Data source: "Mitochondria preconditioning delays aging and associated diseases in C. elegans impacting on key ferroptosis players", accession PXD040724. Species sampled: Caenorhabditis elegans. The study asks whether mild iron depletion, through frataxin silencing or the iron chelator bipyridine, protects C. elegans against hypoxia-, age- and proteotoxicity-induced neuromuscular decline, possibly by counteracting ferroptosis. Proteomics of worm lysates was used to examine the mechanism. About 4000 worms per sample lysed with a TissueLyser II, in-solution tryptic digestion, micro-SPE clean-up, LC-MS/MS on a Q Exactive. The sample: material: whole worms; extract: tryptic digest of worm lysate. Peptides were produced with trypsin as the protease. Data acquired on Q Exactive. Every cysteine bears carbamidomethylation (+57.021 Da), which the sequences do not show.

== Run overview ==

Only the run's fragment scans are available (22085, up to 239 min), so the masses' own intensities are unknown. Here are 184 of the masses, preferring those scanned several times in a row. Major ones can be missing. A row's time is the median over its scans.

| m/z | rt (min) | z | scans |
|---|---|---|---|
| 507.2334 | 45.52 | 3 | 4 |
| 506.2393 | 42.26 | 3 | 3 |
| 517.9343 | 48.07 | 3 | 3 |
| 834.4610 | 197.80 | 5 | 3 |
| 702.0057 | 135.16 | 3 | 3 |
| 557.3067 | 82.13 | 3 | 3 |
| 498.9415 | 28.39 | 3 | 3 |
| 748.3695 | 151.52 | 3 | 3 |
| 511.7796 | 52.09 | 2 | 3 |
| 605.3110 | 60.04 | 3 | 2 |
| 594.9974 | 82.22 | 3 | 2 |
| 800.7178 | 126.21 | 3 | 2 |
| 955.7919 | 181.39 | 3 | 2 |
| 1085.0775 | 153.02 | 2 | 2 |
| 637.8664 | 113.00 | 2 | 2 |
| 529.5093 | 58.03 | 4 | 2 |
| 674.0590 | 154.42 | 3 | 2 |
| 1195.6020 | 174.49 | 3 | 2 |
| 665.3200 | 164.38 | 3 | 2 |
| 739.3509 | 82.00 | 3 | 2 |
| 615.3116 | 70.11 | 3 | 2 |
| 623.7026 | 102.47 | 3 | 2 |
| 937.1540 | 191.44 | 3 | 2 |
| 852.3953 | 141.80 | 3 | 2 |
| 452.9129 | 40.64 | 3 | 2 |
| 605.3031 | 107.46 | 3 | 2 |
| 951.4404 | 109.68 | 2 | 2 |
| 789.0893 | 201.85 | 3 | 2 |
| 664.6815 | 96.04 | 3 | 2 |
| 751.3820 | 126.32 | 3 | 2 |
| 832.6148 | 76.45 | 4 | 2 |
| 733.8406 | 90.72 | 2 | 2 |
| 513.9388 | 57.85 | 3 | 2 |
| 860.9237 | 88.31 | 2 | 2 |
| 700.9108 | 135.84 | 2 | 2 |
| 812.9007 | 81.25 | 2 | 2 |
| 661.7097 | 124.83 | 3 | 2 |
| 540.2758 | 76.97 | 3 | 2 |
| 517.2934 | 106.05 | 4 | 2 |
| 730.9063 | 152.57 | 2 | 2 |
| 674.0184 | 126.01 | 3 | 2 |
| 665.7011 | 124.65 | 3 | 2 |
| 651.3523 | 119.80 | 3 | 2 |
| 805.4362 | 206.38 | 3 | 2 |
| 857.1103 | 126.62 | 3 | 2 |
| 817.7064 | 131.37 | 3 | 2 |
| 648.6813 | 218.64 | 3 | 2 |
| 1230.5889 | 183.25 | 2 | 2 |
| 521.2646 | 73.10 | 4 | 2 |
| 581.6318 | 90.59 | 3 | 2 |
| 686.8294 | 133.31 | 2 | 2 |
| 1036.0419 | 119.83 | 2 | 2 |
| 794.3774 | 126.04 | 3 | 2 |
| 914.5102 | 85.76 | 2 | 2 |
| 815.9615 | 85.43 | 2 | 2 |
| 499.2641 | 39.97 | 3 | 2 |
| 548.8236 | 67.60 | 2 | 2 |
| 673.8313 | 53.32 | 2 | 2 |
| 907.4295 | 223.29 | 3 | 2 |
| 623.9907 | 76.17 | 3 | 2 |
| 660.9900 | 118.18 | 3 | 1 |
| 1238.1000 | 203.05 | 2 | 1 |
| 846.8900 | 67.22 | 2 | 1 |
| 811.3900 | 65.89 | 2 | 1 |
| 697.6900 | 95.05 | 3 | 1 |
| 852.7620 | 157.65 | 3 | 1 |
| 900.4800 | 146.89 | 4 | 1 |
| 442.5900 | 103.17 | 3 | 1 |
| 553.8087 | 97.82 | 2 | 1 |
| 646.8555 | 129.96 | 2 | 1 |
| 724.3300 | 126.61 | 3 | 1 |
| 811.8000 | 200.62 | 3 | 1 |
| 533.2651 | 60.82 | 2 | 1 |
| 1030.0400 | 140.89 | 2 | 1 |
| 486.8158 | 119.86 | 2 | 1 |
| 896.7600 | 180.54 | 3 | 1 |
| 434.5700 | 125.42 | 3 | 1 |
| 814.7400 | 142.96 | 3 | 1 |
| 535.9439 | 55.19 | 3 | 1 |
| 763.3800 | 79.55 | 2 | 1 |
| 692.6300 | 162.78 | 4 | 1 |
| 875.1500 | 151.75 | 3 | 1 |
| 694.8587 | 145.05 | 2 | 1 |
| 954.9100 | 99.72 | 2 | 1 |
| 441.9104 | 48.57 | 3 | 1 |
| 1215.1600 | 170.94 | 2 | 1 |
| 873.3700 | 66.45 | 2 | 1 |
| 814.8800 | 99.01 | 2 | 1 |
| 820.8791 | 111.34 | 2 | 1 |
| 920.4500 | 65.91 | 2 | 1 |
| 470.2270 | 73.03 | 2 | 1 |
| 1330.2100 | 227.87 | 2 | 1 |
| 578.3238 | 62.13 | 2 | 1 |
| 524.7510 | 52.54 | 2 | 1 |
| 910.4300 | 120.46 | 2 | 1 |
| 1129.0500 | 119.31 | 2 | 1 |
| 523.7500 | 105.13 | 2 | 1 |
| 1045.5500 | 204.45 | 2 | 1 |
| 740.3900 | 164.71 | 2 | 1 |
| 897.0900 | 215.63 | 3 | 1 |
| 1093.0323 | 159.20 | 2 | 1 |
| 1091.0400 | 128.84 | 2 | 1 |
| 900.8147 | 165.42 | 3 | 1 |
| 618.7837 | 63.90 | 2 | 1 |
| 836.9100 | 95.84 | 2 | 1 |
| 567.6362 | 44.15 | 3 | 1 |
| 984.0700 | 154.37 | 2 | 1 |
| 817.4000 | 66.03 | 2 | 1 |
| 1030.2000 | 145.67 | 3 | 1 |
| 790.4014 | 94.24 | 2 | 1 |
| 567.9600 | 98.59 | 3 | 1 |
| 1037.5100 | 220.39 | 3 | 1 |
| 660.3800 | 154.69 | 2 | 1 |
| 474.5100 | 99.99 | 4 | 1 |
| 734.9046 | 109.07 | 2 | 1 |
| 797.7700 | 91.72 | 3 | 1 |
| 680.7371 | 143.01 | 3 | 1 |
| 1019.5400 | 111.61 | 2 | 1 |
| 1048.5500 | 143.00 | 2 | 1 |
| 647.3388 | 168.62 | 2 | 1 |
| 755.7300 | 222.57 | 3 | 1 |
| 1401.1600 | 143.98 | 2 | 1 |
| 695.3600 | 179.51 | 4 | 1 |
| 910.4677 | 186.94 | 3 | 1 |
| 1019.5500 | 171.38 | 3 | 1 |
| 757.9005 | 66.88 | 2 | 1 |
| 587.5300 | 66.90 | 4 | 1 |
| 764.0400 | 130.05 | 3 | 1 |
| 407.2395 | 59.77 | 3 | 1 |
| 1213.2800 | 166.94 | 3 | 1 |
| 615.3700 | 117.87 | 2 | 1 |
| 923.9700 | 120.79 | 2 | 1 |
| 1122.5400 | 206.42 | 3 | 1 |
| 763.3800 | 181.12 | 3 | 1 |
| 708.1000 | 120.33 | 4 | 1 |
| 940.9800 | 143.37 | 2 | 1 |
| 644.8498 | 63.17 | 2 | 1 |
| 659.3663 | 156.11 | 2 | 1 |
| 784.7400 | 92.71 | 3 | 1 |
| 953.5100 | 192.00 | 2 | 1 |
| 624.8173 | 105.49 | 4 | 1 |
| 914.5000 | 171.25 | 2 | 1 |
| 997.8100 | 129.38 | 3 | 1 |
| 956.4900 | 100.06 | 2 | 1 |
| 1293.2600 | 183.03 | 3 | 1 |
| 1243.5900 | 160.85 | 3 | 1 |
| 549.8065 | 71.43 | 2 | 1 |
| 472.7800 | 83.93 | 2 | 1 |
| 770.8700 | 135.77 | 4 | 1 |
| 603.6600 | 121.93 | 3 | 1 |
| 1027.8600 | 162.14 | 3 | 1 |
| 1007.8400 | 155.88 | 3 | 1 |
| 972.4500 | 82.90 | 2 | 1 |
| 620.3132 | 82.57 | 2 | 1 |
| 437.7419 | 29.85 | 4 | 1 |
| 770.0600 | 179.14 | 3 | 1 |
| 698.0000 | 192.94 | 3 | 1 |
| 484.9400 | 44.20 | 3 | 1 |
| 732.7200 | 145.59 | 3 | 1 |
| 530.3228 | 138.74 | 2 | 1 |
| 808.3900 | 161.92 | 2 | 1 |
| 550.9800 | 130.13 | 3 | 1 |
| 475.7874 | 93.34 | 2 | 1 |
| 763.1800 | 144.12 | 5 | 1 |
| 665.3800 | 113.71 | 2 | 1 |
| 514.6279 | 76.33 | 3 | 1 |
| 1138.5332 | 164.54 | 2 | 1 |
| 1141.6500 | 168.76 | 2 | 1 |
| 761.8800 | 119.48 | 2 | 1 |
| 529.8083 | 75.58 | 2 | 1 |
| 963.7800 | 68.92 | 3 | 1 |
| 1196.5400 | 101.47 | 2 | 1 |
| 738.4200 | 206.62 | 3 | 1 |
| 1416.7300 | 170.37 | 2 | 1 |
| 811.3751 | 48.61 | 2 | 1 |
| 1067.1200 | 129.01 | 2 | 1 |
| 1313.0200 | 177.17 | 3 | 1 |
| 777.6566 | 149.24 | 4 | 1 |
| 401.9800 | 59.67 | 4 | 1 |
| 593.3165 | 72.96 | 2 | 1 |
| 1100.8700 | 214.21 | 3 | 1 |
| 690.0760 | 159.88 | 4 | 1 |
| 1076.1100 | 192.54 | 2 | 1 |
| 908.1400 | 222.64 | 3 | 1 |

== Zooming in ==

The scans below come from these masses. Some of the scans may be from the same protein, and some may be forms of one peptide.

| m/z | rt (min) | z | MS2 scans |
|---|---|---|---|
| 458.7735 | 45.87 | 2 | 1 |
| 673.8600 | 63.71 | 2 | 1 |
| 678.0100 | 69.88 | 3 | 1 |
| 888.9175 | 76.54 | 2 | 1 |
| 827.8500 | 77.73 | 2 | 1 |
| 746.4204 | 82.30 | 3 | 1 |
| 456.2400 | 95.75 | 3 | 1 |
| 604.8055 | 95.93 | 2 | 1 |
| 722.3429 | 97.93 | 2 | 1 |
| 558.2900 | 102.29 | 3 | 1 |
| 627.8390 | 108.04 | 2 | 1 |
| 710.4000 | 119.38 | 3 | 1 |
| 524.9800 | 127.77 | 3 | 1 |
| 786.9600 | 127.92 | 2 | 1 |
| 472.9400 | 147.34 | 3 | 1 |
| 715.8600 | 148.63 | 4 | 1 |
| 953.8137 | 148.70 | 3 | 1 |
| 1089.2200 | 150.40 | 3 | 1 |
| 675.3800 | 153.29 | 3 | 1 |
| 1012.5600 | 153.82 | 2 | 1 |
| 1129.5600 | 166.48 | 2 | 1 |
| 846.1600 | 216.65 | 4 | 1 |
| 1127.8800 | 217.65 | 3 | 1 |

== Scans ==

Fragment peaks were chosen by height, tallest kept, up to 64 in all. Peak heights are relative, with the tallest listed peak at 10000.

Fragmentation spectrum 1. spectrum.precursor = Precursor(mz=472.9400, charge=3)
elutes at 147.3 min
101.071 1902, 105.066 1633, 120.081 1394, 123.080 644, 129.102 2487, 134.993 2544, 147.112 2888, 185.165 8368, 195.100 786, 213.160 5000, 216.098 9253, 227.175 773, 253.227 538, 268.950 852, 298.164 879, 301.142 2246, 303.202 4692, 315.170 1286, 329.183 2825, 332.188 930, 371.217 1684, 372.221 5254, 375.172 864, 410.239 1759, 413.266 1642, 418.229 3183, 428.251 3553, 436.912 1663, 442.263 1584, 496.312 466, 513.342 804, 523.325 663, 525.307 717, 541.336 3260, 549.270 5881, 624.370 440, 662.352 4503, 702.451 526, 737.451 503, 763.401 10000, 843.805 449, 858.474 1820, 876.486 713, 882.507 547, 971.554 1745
Best hit: IVSQLLTLMDGVK (confidence 99%)
Source protein: Transitional endoplasmic reticulum ATPase homolog 1 (cdc-48.1, P54811)
Ion assignments:
m/z 101.071: imm. Q
m/z 129.102: y1-H2O
m/z 147.112: y1
m/z 185.165: a2
m/z 213.160: b2
m/z 216.098: int. SQ
m/z 227.175: int. LL
m/z 303.202: y3
m/z 329.183: int. SQL
m/z 410.239: b4-H2O
m/z 418.229: y4
m/z 428.251: b4
m/z 442.263: int. SQLL
m/z 513.342: a5
m/z 523.325: b5-H2O
m/z 541.336: b5
m/z 549.270: y5
m/z 662.352: y6
m/z 737.451: b7-H2O
m/z 763.401: y7
m/z 858.474: y8-H2O
m/z 876.486: y8
m/z 971.554: y9-H2O

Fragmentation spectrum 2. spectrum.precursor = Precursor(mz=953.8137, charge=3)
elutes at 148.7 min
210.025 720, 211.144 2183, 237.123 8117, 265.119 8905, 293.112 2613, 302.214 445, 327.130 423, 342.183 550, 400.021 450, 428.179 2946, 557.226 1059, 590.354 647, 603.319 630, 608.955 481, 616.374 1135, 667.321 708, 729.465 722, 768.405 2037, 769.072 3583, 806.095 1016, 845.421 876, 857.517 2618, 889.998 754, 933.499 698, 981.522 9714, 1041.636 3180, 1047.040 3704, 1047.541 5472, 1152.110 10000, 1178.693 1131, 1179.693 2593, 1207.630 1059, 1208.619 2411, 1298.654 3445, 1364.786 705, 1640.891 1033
Best hit: TYYEPIMPSHFEWHAIQLGGLTLR (confidence 99%)
Source protein: Sigma non-opioid intracellular receptor 1 (CELE_W08F4.3, O02109)
Ion assignments:
m/z 211.144: int. PI
m/z 237.123: a2
m/z 265.119: b2
m/z 293.112: int. YE
m/z 342.183: int. PIM
m/z 428.179: b3
m/z 557.226: b4
m/z 616.374: y6
m/z 729.465: y7
m/z 857.517: y8
m/z 981.522: y17^2
m/z 1041.636: y10
m/z 1047.040: y18^2
m/z 1047.541: y18^2 iso1
m/z 1152.110: y20^2
m/z 1178.693: y11
m/z 1207.630: y21-H2O^2
m/z 1364.786: y12
m/z 1640.891: y14

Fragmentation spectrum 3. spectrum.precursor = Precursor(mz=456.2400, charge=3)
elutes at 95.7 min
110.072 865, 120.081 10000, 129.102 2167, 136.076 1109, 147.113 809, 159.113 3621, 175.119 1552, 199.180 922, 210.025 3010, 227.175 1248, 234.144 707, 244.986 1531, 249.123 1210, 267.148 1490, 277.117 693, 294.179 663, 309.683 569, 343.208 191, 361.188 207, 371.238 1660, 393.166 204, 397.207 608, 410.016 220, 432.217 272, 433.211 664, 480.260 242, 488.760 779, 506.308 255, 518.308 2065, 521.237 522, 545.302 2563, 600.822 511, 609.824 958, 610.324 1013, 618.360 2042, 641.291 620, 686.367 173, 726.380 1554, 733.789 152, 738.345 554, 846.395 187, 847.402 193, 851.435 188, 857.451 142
Best hit: FELLCGFRPAR at M+1 (confidence 90%)
Ion assignments:
m/z 120.081: imm. F
m/z 175.119: y1
m/z 249.123: a2
m/z 277.117: b2
m/z 343.208: y3
m/z 432.217: y7^2
m/z 488.760: y8^2
m/z 545.302: y9^2
m/z 600.822: y10-H2O^2
m/z 609.824: y10^2
m/z 610.324: y10^2 iso1
m/z 686.367: y6-NH3
m/z 846.395: y7-NH3
m/z 847.402: y7-NH3 iso1

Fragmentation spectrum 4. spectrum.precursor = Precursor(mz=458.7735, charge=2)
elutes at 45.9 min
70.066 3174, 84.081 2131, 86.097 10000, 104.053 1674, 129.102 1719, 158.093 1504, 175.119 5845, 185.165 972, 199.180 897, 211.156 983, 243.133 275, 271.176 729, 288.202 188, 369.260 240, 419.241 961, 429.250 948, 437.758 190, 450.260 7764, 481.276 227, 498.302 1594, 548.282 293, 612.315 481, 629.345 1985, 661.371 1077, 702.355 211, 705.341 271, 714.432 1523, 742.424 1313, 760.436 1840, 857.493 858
Best hit: RVLEMLR (confidence 99%)
Source protein: Large ribosomal subunit protein eL36 (rpl-36, P49181)
Ion assignments:
m/z 86.097: imm. L/I
m/z 104.053: imm. M
m/z 158.093: y1-NH3
m/z 175.119: y1
m/z 243.133: int. LE
m/z 271.176: y2-NH3
m/z 288.202: y2
m/z 369.260: b3
m/z 419.241: y3
m/z 450.260: prec-NH3^2
m/z 481.276: b4-NH3
m/z 498.302: b4
m/z 548.282: y4
m/z 612.315: b5-NH3
m/z 629.345: b5
m/z 661.371: y5
m/z 714.432: a6
m/z 742.424: b6
m/z 760.436: y6

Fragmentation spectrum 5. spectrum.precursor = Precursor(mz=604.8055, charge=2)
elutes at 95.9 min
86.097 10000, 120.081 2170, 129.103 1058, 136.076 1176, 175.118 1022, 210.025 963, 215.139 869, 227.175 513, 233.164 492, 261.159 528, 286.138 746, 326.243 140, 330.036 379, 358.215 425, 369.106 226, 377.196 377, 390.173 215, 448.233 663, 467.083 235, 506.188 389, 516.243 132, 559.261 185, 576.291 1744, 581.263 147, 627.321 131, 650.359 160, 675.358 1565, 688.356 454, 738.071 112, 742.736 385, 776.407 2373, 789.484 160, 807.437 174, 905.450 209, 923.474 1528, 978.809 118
Best hit: GDIFTVQAAMR (confidence 99%)
Source protein: Transitional endoplasmic reticulum ATPase homolog 1 (cdc-48.1, P54811) (or a close relative)
Ion assignments:
m/z 86.097: imm. L/I
m/z 120.081: imm. F
m/z 175.118: y1
m/z 233.164: int. IF-CO
m/z 261.159: int. IF
m/z 286.138: b3
m/z 377.196: y3
m/z 448.233: y4
m/z 516.243: b5-H2O
m/z 559.261: y5-NH3
m/z 576.291: y5
m/z 675.358: y6
m/z 776.407: y7
m/z 923.474: y8

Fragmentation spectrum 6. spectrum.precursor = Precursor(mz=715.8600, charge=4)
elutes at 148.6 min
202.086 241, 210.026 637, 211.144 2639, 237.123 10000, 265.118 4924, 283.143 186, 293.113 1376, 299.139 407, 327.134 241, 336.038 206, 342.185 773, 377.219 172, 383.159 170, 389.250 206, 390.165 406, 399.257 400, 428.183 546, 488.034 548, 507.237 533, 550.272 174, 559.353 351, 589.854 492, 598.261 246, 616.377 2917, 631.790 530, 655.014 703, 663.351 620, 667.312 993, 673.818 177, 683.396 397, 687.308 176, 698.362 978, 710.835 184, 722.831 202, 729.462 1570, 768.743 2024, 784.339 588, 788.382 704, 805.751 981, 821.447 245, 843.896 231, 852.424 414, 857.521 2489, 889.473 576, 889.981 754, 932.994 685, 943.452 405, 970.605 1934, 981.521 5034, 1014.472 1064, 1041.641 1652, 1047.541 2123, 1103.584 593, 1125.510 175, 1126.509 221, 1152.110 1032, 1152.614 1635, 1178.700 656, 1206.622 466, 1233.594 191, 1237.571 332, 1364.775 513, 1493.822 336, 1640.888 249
Best hit: TYYEPIMPSHFEWHAIQLGGLTLR at M+1 (confidence 99%)
Source protein: Sigma non-opioid intracellular receptor 1 (CELE_W08F4.3, O02109)
Ion assignments:
m/z 211.144: int. PI
m/z 237.123: a2
m/z 265.118: b2
m/z 293.113: int. YE
m/z 299.139: int. YY-CO
m/z 327.134: int. YY
m/z 342.185: int. PIM
m/z 389.250: y3
m/z 390.165: int. YEP
m/z 428.183: b3
m/z 559.353: y5
m/z 589.854: y11^2
m/z 598.261: int. PSHFE
m/z 616.377: y6
m/z 698.362: y18^3
m/z 729.462: y7
m/z 784.339: int. PSHFEW
m/z 857.521: y8
m/z 889.473: y15^2
m/z 889.981: y15^2 iso1
m/z 932.994: y16^2
m/z 970.605: y9
m/z 981.521: y17^2
m/z 1041.641: y10
m/z 1103.584: y19^2
m/z 1152.110: y20^2
m/z 1152.614: y20^2 iso1
m/z 1178.700: y11
m/z 1364.775: y12
m/z 1493.822: y13
m/z 1640.888: y14

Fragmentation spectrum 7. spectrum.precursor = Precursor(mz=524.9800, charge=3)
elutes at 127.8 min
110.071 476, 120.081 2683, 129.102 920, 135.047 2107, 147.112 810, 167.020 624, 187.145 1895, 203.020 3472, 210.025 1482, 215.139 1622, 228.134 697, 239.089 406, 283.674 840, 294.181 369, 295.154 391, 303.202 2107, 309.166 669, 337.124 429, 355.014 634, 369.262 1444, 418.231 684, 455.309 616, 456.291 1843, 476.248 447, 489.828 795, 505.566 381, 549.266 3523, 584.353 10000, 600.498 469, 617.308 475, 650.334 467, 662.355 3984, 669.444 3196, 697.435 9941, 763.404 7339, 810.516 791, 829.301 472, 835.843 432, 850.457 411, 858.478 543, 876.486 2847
Relative to scan 1, this peptide measures about 156.12 Da heavier. Shared peaks include that scan's y1, y3, y4, y5, y6, y7 and y8.
Best hit: RIVSQLLTLMDGVK (confidence 90%)
Source protein: Transitional endoplasmic reticulum ATPase homolog 1 (cdc-48.1, P54811)
Ion assignments:
m/z 129.102: y1-H2O
m/z 147.112: y1
m/z 187.145: int. LT-CO
m/z 215.139: int. LT
m/z 283.674: b5-H2O^2
m/z 303.202: y3
m/z 369.262: b3
m/z 418.231: y4
m/z 456.291: b4
m/z 549.266: y5
m/z 584.353: b5
m/z 662.355: y6
m/z 669.444: a6
m/z 697.435: b6
m/z 763.404: y7
m/z 810.516: b7
m/z 858.478: y8-H2O
m/z 876.486: y8

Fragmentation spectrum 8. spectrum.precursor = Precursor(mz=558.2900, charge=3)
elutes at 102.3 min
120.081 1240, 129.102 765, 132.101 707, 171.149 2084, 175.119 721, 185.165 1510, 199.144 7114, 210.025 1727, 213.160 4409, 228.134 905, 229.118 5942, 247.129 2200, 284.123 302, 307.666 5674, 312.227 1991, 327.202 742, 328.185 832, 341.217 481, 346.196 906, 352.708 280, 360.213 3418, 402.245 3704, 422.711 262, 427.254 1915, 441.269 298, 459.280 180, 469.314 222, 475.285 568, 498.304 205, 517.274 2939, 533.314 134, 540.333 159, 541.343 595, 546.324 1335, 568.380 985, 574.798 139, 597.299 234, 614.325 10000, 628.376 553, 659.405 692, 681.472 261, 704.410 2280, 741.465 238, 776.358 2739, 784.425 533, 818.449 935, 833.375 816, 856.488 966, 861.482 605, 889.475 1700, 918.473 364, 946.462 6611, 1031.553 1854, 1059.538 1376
Best hit: FDREIDIGIPDAVGR (confidence 99%)
Source protein: Transitional endoplasmic reticulum ATPase homolog 1 (cdc-48.1, P54811) (or a close relative)
Ion assignments:
m/z 120.081: imm. F
m/z 175.119: y1
m/z 228.134: int. AVG
m/z 284.123: int. PDA
m/z 307.666: y6^2
m/z 402.245: y4
m/z 517.274: y5
m/z 597.299: y6-NH3
m/z 614.325: y6
m/z 776.358: b6
m/z 784.425: y8
m/z 918.473: a8
m/z 946.462: b8
m/z 1031.553: a9
m/z 1059.538: b9

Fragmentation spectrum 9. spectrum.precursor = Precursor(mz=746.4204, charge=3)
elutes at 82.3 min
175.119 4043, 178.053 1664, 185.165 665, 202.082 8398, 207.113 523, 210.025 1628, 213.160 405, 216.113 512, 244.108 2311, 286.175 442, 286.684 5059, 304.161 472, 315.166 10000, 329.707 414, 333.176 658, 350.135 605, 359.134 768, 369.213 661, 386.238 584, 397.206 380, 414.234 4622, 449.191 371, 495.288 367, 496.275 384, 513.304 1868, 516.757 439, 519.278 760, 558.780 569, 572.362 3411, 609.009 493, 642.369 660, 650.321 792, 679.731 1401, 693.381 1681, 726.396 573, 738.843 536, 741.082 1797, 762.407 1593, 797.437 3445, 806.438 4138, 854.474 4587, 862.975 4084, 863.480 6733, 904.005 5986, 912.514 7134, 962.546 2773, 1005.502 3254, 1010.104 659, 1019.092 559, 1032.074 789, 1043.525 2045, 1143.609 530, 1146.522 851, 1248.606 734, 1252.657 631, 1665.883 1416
Best hit: SNLVVIAATNRPNSIDGALRR (confidence 90%)
Source protein: Transitional endoplasmic reticulum ATPase homolog 1 (cdc-48.1, P54811)
Ion assignments:
m/z 175.119: y1
m/z 185.165: int. LV-CO
m/z 202.082: b2
m/z 213.160: int. LV
m/z 286.684: y5^2
m/z 315.166: b3
m/z 386.238: a4
m/z 397.206: b4-NH3
m/z 414.234: b4
m/z 495.288: b5-H2O
m/z 496.275: b5-NH3
m/z 513.304: b5
m/z 572.362: y5
m/z 726.396: y13-H2O^2
m/z 762.407: y14-NH3^2
m/z 797.437: y15-H2O^2
m/z 806.438: y15^2
m/z 854.474: y16-NH3^2
m/z 862.975: y16^2
m/z 863.480: y16^2 iso1
m/z 904.005: y17-NH3^2
m/z 912.514: y17^2
m/z 1032.074: b20^2
m/z 1665.883: b16
Probably mixed in: GWDQGVAQMSVGEK, charge 2, m/z 746.35; its peaks: b2 244.108, y3 333.176, b3 359.134, y5 519.278, y6 650.321, y10 1005.502

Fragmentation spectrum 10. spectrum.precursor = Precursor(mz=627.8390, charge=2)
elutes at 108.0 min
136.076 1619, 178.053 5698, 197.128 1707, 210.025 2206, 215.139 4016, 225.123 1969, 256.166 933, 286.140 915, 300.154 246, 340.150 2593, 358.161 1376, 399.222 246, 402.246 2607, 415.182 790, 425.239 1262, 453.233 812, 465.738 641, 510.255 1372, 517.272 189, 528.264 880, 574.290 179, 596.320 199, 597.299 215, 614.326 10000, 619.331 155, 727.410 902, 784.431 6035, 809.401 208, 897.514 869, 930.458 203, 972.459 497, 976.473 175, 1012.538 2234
Compared with scan 8, this peptide measures about 418.18 Da lighter. The peaks in common include scan 8's y4, y5, y6 and y8. Moved by the same mass: scan 8's b8 to 528.264 (b5 here).
Best hit: EIDIGIPDAVGR (confidence 99%)
Source protein: Transitional endoplasmic reticulum ATPase homolog 1 (cdc-48.1, P54811) (or a close relative)
Ion assignments:
m/z 215.139: a2
m/z 225.123: b2-H2O
m/z 286.140: int. DIG
m/z 340.150: b3-H2O
m/z 358.161: b3
m/z 399.222: int. IDIG
m/z 402.246: y4
m/z 453.233: b4-H2O
m/z 510.255: b5-H2O
m/z 517.272: y5
m/z 528.264: b5
m/z 596.320: y6-H2O
m/z 597.299: y6-NH3
m/z 614.326: y6
m/z 619.331: prec-NH3^2
m/z 727.410: y7
m/z 784.431: y8
m/z 897.514: y9
m/z 1012.538: y10

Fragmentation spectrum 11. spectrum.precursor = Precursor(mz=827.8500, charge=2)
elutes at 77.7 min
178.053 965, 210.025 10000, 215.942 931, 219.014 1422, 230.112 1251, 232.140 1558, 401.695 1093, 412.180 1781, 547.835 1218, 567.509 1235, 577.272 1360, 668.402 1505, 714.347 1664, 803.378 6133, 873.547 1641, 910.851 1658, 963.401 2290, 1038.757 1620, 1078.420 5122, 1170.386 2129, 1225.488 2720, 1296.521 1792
Best hit: AGTEAFDCPEMVDGR (confidence 99%)
Source protein: Mitotic checkpoint serine/threonine-protein kinase bub-1 (bub-1, Q21776)
Ion assignments:
m/z 230.112: b3
m/z 232.140: y2
m/z 412.180: b5-H2O
m/z 577.272: b6
m/z 803.378: y7
m/z 963.401: y8
m/z 1078.420: b10
m/z 1225.488: y10
m/z 1296.521: y11

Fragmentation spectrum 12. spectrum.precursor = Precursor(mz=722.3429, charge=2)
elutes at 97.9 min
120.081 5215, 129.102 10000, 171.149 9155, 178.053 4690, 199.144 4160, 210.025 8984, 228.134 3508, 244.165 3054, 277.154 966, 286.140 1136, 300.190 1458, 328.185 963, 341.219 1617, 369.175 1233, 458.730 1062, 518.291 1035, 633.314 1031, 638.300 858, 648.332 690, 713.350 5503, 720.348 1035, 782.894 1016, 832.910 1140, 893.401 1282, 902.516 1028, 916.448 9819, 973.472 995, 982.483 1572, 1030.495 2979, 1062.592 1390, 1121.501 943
Best hit: QGDINPWDETLR (confidence 70%); other (confidence 30%)
Source protein: Mitotic checkpoint serine/threonine-protein kinase bub-1 (bub-1, Q21776), if the peptide is right
Ion assignments:
m/z 286.140: int. GDI
m/z 458.730: y7^2
m/z 518.291: y4
m/z 633.314: y5
m/z 713.350: prec-H2O^2
m/z 916.448: y7
m/z 1030.495: y8

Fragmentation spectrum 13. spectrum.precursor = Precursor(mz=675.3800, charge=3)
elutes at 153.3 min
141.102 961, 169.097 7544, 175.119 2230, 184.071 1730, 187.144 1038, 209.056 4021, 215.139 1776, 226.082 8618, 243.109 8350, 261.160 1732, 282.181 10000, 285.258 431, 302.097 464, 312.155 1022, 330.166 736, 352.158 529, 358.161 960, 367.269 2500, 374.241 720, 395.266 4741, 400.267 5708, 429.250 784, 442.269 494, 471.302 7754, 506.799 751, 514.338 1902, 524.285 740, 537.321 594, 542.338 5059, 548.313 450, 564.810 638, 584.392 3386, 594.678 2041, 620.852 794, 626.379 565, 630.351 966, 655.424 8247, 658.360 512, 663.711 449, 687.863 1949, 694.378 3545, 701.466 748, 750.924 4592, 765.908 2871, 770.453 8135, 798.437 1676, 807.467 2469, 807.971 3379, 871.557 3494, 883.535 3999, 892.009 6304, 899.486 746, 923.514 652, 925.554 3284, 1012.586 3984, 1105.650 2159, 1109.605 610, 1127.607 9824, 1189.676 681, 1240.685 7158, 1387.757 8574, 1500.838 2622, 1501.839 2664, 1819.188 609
Best hit: NQPAILFIDEIDAIAPKR (confidence 99%)
Source protein: Transitional endoplasmic reticulum ATPase homolog 1 (cdc-48.1, P54811)
Ion assignments:
m/z 141.102: int. PA-CO
m/z 169.097: int. PA
m/z 175.119: y1
m/z 226.082: b2-NH3
m/z 243.109: b2
m/z 261.160: int. LF
m/z 282.181: int. PAI
m/z 358.161: int. IDE
m/z 374.241: int. ILF
m/z 395.266: int. PAIL
m/z 400.267: y3
m/z 442.269: y8^2
m/z 471.302: y4
m/z 506.799: y9^2
m/z 524.285: b5
m/z 584.392: y5
m/z 594.678: y16^3
m/z 620.852: y11^2
m/z 655.424: y6
m/z 694.378: y12^2
m/z 750.924: y13^2
m/z 770.453: y7
m/z 807.467: y14^2
m/z 807.971: y14^2 iso1
m/z 883.535: y8
m/z 1012.586: y9
m/z 1109.605: y10-H2O
m/z 1127.607: y10
m/z 1240.685: y11
m/z 1387.757: y12
m/z 1500.838: y13
m/z 1501.839: y13 iso1

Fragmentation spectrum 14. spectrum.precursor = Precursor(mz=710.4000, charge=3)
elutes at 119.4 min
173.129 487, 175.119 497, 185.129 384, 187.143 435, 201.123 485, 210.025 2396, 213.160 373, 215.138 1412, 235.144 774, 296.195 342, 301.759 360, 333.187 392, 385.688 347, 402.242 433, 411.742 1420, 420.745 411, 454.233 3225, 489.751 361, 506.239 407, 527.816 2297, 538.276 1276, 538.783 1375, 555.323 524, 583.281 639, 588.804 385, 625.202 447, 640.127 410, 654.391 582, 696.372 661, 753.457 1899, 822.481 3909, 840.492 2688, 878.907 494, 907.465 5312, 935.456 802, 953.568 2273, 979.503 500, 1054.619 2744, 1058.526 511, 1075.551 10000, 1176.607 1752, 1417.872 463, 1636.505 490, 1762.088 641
Best hit: IRLGDVVSITPAPNLSYGTR (confidence 90%)
Source protein: Transitional endoplasmic reticulum ATPase homolog 1 (cdc-48.1, P54811)
Ion assignments:
m/z 173.129: int. SI-CO
m/z 175.119: y1
m/z 187.143: int. IT-CO
m/z 201.123: int. SI
m/z 215.138: int. IT
m/z 333.187: y3
m/z 411.742: b8-H2O^2
m/z 420.745: b8^2
m/z 454.233: y8^2
m/z 489.751: y9^2
m/z 527.816: b10^2
m/z 538.276: y10^2
m/z 538.783: y10^2 iso1
m/z 555.323: b5
m/z 583.281: y5
m/z 588.804: y11^2
m/z 654.391: b6
m/z 696.372: y6
m/z 753.457: b7
m/z 822.481: b8-H2O
m/z 840.492: b8
m/z 907.465: y8
m/z 953.568: b9
m/z 1054.619: b10
m/z 1058.526: y10-NH3
m/z 1075.551: y10
m/z 1176.607: y11

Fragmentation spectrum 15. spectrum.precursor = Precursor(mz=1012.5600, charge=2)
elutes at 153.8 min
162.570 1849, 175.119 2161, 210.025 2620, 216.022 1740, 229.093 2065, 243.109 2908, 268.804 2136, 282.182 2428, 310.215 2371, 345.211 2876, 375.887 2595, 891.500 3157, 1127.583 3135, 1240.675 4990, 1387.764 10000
Same neutral mass as scan 13, in a different charge state. Recurring here: scan 13's b2, y1, y10, y11 and y12.
Best hit: NQPAILFIDEIDAIAPKR (confidence 90%)
Source protein: Transitional endoplasmic reticulum ATPase homolog 1 (cdc-48.1, P54811)
Ion assignments:
m/z 175.119: y1
m/z 243.109: b2
m/z 282.182: int. PAI
m/z 891.500: y16^2
m/z 1127.583: y10
m/z 1240.675: y11
m/z 1387.764: y12

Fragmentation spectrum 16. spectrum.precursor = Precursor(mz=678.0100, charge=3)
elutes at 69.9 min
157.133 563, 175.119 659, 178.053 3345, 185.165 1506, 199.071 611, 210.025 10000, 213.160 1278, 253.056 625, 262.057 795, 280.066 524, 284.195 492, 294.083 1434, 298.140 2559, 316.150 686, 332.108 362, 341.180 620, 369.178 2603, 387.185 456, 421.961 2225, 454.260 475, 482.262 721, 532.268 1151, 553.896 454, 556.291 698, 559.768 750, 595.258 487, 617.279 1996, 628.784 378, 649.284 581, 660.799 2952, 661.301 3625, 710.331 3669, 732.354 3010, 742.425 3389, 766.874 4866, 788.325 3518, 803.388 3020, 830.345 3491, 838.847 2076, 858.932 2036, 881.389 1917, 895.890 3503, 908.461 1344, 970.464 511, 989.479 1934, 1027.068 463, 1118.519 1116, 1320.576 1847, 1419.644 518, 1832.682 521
Best hit: ESVAIIVSDESCPNEKVR (confidence 90%)
Source protein: Transitional endoplasmic reticulum ATPase homolog 1 (cdc-48.1, P54811)
Ion assignments:
m/z 175.119: y1
m/z 199.071: b2-H2O
m/z 284.195: int. VAI
m/z 298.140: b3-H2O
m/z 316.150: b3
m/z 332.108: int. SDE
m/z 369.178: b4-H2O
m/z 387.185: b4
m/z 482.262: b5-H2O
m/z 559.768: y9^2
m/z 617.279: y10^2
m/z 660.799: y11^2
m/z 661.301: y11^2 iso1
m/z 710.331: y12^2
m/z 742.425: y6
m/z 766.874: y13^2
m/z 858.932: y15^2
m/z 908.461: y16^2
m/z 989.479: y8
m/z 1118.519: y9
m/z 1320.576: y11
m/z 1419.644: y12

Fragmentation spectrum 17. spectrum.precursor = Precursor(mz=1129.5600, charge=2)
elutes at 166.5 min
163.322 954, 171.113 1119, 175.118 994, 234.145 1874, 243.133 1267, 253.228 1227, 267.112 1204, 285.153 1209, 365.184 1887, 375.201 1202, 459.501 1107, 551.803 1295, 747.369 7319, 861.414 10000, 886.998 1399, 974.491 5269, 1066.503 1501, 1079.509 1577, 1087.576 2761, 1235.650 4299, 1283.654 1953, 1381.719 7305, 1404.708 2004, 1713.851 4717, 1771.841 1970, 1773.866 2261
Best hit: AVANETGSFFFLINGPEVMSK (confidence 90%)
Source protein: Transitional endoplasmic reticulum ATPase homolog 1 (cdc-48.1, P54811)
Ion assignments:
m/z 171.113: b2
m/z 234.145: y2
m/z 285.153: int. VAN
m/z 365.184: y3
m/z 747.369: y7
m/z 861.414: y8
m/z 974.491: y9
m/z 1087.576: y10
m/z 1381.719: y12
m/z 1773.866: y16

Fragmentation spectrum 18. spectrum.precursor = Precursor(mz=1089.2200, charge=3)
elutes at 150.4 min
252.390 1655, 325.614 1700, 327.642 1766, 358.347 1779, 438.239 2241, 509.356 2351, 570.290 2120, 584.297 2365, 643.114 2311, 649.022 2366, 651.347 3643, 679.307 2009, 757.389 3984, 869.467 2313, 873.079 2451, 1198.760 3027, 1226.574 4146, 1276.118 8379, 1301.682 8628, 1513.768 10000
Best hit: SLATTQIVTDFSVLCDPDPTMTITQERPK at M+1 (confidence 60%); other (confidence 40%)
Source protein: Mitotic checkpoint serine/threonine-protein kinase bub-1 (bub-1, Q21776), if the peptide is right
Ion assignments:
m/z 584.297: b6-H2O
m/z 651.347: y11^2
m/z 757.389: y13^2
m/z 1301.682: y11
m/z 1513.768: y13

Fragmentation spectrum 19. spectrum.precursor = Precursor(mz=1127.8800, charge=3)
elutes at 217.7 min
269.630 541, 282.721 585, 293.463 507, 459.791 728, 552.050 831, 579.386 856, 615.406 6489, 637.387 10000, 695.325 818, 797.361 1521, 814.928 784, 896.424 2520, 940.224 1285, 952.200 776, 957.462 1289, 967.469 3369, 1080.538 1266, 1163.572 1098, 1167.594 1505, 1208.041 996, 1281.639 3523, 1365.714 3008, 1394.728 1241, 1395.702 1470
Best hit: EKMELIDLEDDQIDAEVLNSLAVTMENFR at M+1 (confidence 85%); other (confidence 15%)
Source protein: Transitional endoplasmic reticulum ATPase homolog 1 (cdc-48.1, P54811)
Ion assignments:
m/z 797.361: y6
m/z 896.424: y7
m/z 967.469: y8
m/z 1080.538: y9
m/z 1167.594: y10
m/z 1281.639: y11
m/z 1394.728: y12

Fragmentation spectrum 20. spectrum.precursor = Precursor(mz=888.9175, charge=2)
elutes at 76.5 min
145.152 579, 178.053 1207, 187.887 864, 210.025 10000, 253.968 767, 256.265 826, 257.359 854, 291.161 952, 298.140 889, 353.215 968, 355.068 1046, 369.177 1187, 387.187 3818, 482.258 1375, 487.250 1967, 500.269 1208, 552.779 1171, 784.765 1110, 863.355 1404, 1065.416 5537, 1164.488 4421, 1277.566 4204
Best hit: ESVAIIVSDESCPNEK (confidence 90%)
Source protein: Transitional endoplasmic reticulum ATPase homolog 1 (cdc-48.1, P54811)
Ion assignments:
m/z 298.140: b3-H2O
m/z 369.177: b4-H2O
m/z 387.187: b4
m/z 482.258: b5-H2O
m/z 487.250: y4
m/z 500.269: b5
m/z 863.355: y7
m/z 1065.416: y9
m/z 1164.488: y10
m/z 1277.566: y11

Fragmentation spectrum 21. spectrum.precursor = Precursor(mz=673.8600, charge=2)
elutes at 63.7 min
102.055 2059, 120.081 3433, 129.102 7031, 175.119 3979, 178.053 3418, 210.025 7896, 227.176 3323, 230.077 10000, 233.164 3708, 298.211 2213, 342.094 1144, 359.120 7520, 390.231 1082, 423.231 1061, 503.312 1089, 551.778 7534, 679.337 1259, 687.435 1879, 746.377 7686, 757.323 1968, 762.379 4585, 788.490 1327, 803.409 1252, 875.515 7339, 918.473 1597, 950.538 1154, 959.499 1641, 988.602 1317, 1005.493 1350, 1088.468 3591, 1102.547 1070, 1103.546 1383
Best hit: NDELSTAILKDK (confidence 99%)
Source protein: Transitional endoplasmic reticulum ATPase homolog 1 (cdc-48.1, P54811)
Ion assignments:
m/z 102.055: imm. E
m/z 129.102: y1-H2O
m/z 230.077: b2
m/z 298.211: int. AIL
m/z 342.094: b3-NH3
m/z 359.120: b3
m/z 390.231: y3
m/z 503.312: y4
m/z 687.435: y6
m/z 788.490: y7
m/z 875.515: y8
m/z 988.602: y9

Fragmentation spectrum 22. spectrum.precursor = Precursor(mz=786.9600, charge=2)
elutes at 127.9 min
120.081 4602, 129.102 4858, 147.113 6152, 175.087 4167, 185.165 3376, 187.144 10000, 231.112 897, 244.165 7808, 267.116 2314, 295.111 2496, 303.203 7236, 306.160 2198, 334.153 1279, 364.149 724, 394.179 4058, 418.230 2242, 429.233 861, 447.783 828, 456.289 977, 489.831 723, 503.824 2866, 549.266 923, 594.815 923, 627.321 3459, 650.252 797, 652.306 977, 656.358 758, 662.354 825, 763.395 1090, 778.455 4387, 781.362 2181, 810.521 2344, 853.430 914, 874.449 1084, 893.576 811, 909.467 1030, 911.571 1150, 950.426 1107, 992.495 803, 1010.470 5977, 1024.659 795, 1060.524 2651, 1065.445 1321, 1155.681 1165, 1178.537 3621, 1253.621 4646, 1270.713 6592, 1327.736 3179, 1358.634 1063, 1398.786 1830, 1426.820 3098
The same neutral mass as scan 7, in a different charge state and at about the same time. Shared peaks include scan 7's b4, b7, y1, y3, y4, y5, y6 and y7.
Best hit: RIVSQLLTLMDGVK (confidence 99%)
Source protein: Transitional endoplasmic reticulum ATPase homolog 1 (cdc-48.1, P54811)
Ion assignments:
m/z 129.102: y1-H2O
m/z 147.113: y1
m/z 303.203: y3
m/z 418.230: y4
m/z 456.289: b4
m/z 503.824: b9-H2O^2
m/z 549.266: y5
m/z 662.354: y6
m/z 763.395: y7
m/z 778.455: prec-NH3^2
m/z 810.521: b7
m/z 911.571: b8
m/z 1024.659: b9
m/z 1155.681: b10
m/z 1270.713: b11
m/z 1327.736: b12
m/z 1398.786: y13-H2O
m/z 1426.820: b13

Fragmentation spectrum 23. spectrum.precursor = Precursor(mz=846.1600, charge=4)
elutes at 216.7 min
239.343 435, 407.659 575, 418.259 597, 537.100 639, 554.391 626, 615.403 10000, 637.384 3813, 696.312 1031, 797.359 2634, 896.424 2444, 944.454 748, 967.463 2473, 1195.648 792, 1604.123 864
Best hit: EKMELIDLEDDQIDAEVLNSLAVTMENFR at M+1 (confidence 40%); EKMELIDLEDDQIDAEVLN(+0.98)SLAVTMENFR (confidence 15%); other (confidence 45%)
Source protein: Transitional endoplasmic reticulum ATPase homolog 1 (cdc-48.1, P54811), if the peptide is right
Ion assignments for the leading candidate:
m/z 696.312: y5
m/z 797.359: y6
m/z 896.424: y7
m/z 967.463: y8

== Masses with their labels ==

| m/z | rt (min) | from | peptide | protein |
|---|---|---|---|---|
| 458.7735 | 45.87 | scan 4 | RVLEMLR | rpl-36 |
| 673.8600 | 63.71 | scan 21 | NDELSTAILKDK | cdc-48.1 |
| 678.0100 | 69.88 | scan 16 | ESVAIIVSDESCPNEKVR | cdc-48.1 |
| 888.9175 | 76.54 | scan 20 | ESVAIIVSDESCPNEK | cdc-48.1 |
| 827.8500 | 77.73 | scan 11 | AGTEAFDCPEMVDGR | bub-1 |
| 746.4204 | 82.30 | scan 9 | SNLVVIAATNRPNSIDGALRR | cdc-48.1 |
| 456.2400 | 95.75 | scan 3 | FELLCGFRPAR at M+1 | - |
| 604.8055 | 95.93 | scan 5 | GDIFTVQAAMR | cdc-48.1 (or a close relative) |
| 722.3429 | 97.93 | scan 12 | QGDINPWDETLR (uncertain) | bub-1, if the peptide is right |
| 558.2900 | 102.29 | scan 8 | FDREIDIGIPDAVGR | cdc-48.1 (or a close relative) |
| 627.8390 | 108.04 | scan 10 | EIDIGIPDAVGR | cdc-48.1 (or a close relative) |
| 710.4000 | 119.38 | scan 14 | IRLGDVVSITPAPNLSYGTR | cdc-48.1 |
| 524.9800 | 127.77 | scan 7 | RIVSQLLTLMDGVK | cdc-48.1 |
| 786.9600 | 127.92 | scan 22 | RIVSQLLTLMDGVK | cdc-48.1 |
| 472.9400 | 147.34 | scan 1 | IVSQLLTLMDGVK | cdc-48.1 |
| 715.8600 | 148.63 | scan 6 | TYYEPIMPSHFEWHAIQLGGLTLR at M+1 | Sigma non-opioid intracellular receptor 1 (O02109) |
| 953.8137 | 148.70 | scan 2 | TYYEPIMPSHFEWHAIQLGGLTLR | Sigma non-opioid intracellular receptor 1 (O02109) |
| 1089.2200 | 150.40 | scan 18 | SLATTQIVTDFSVLCDPDPTMTITQERPK at M+1 (uncertain) | bub-1, if the peptide is right |
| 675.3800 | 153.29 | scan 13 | NQPAILFIDEIDAIAPKR | cdc-48.1 |
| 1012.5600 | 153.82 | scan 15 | NQPAILFIDEIDAIAPKR | cdc-48.1 |
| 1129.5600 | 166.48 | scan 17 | AVANETGSFFFLINGPEVMSK | cdc-48.1 |
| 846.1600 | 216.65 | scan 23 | EKMELIDLEDDQIDAEVLNSLAVTMENFR at M+1 (only a guess) | cdc-48.1, if the peptide is right |
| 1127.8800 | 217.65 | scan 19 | EKMELIDLEDDQIDAEVLNSLAVTMENFR at M+1 | cdc-48.1 |

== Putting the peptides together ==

- Scans 1, 5, 7, 8, 9, 10, 13, 14, 15, 16, 17, 19, 20, 21 and 22: 13 peptides of Transitional endoplasmic reticulum ATPase homolog 1 (cdc-48.1, P54811). These scans cover residues 15-26, 72-89, 100-119, 155-165, 263-283, 302-319, 329-342, 345-365, 369-383 and 431-459 of its 809 residues. 3 of the peptides could also come from a close relative. Scan 23 may belong here too.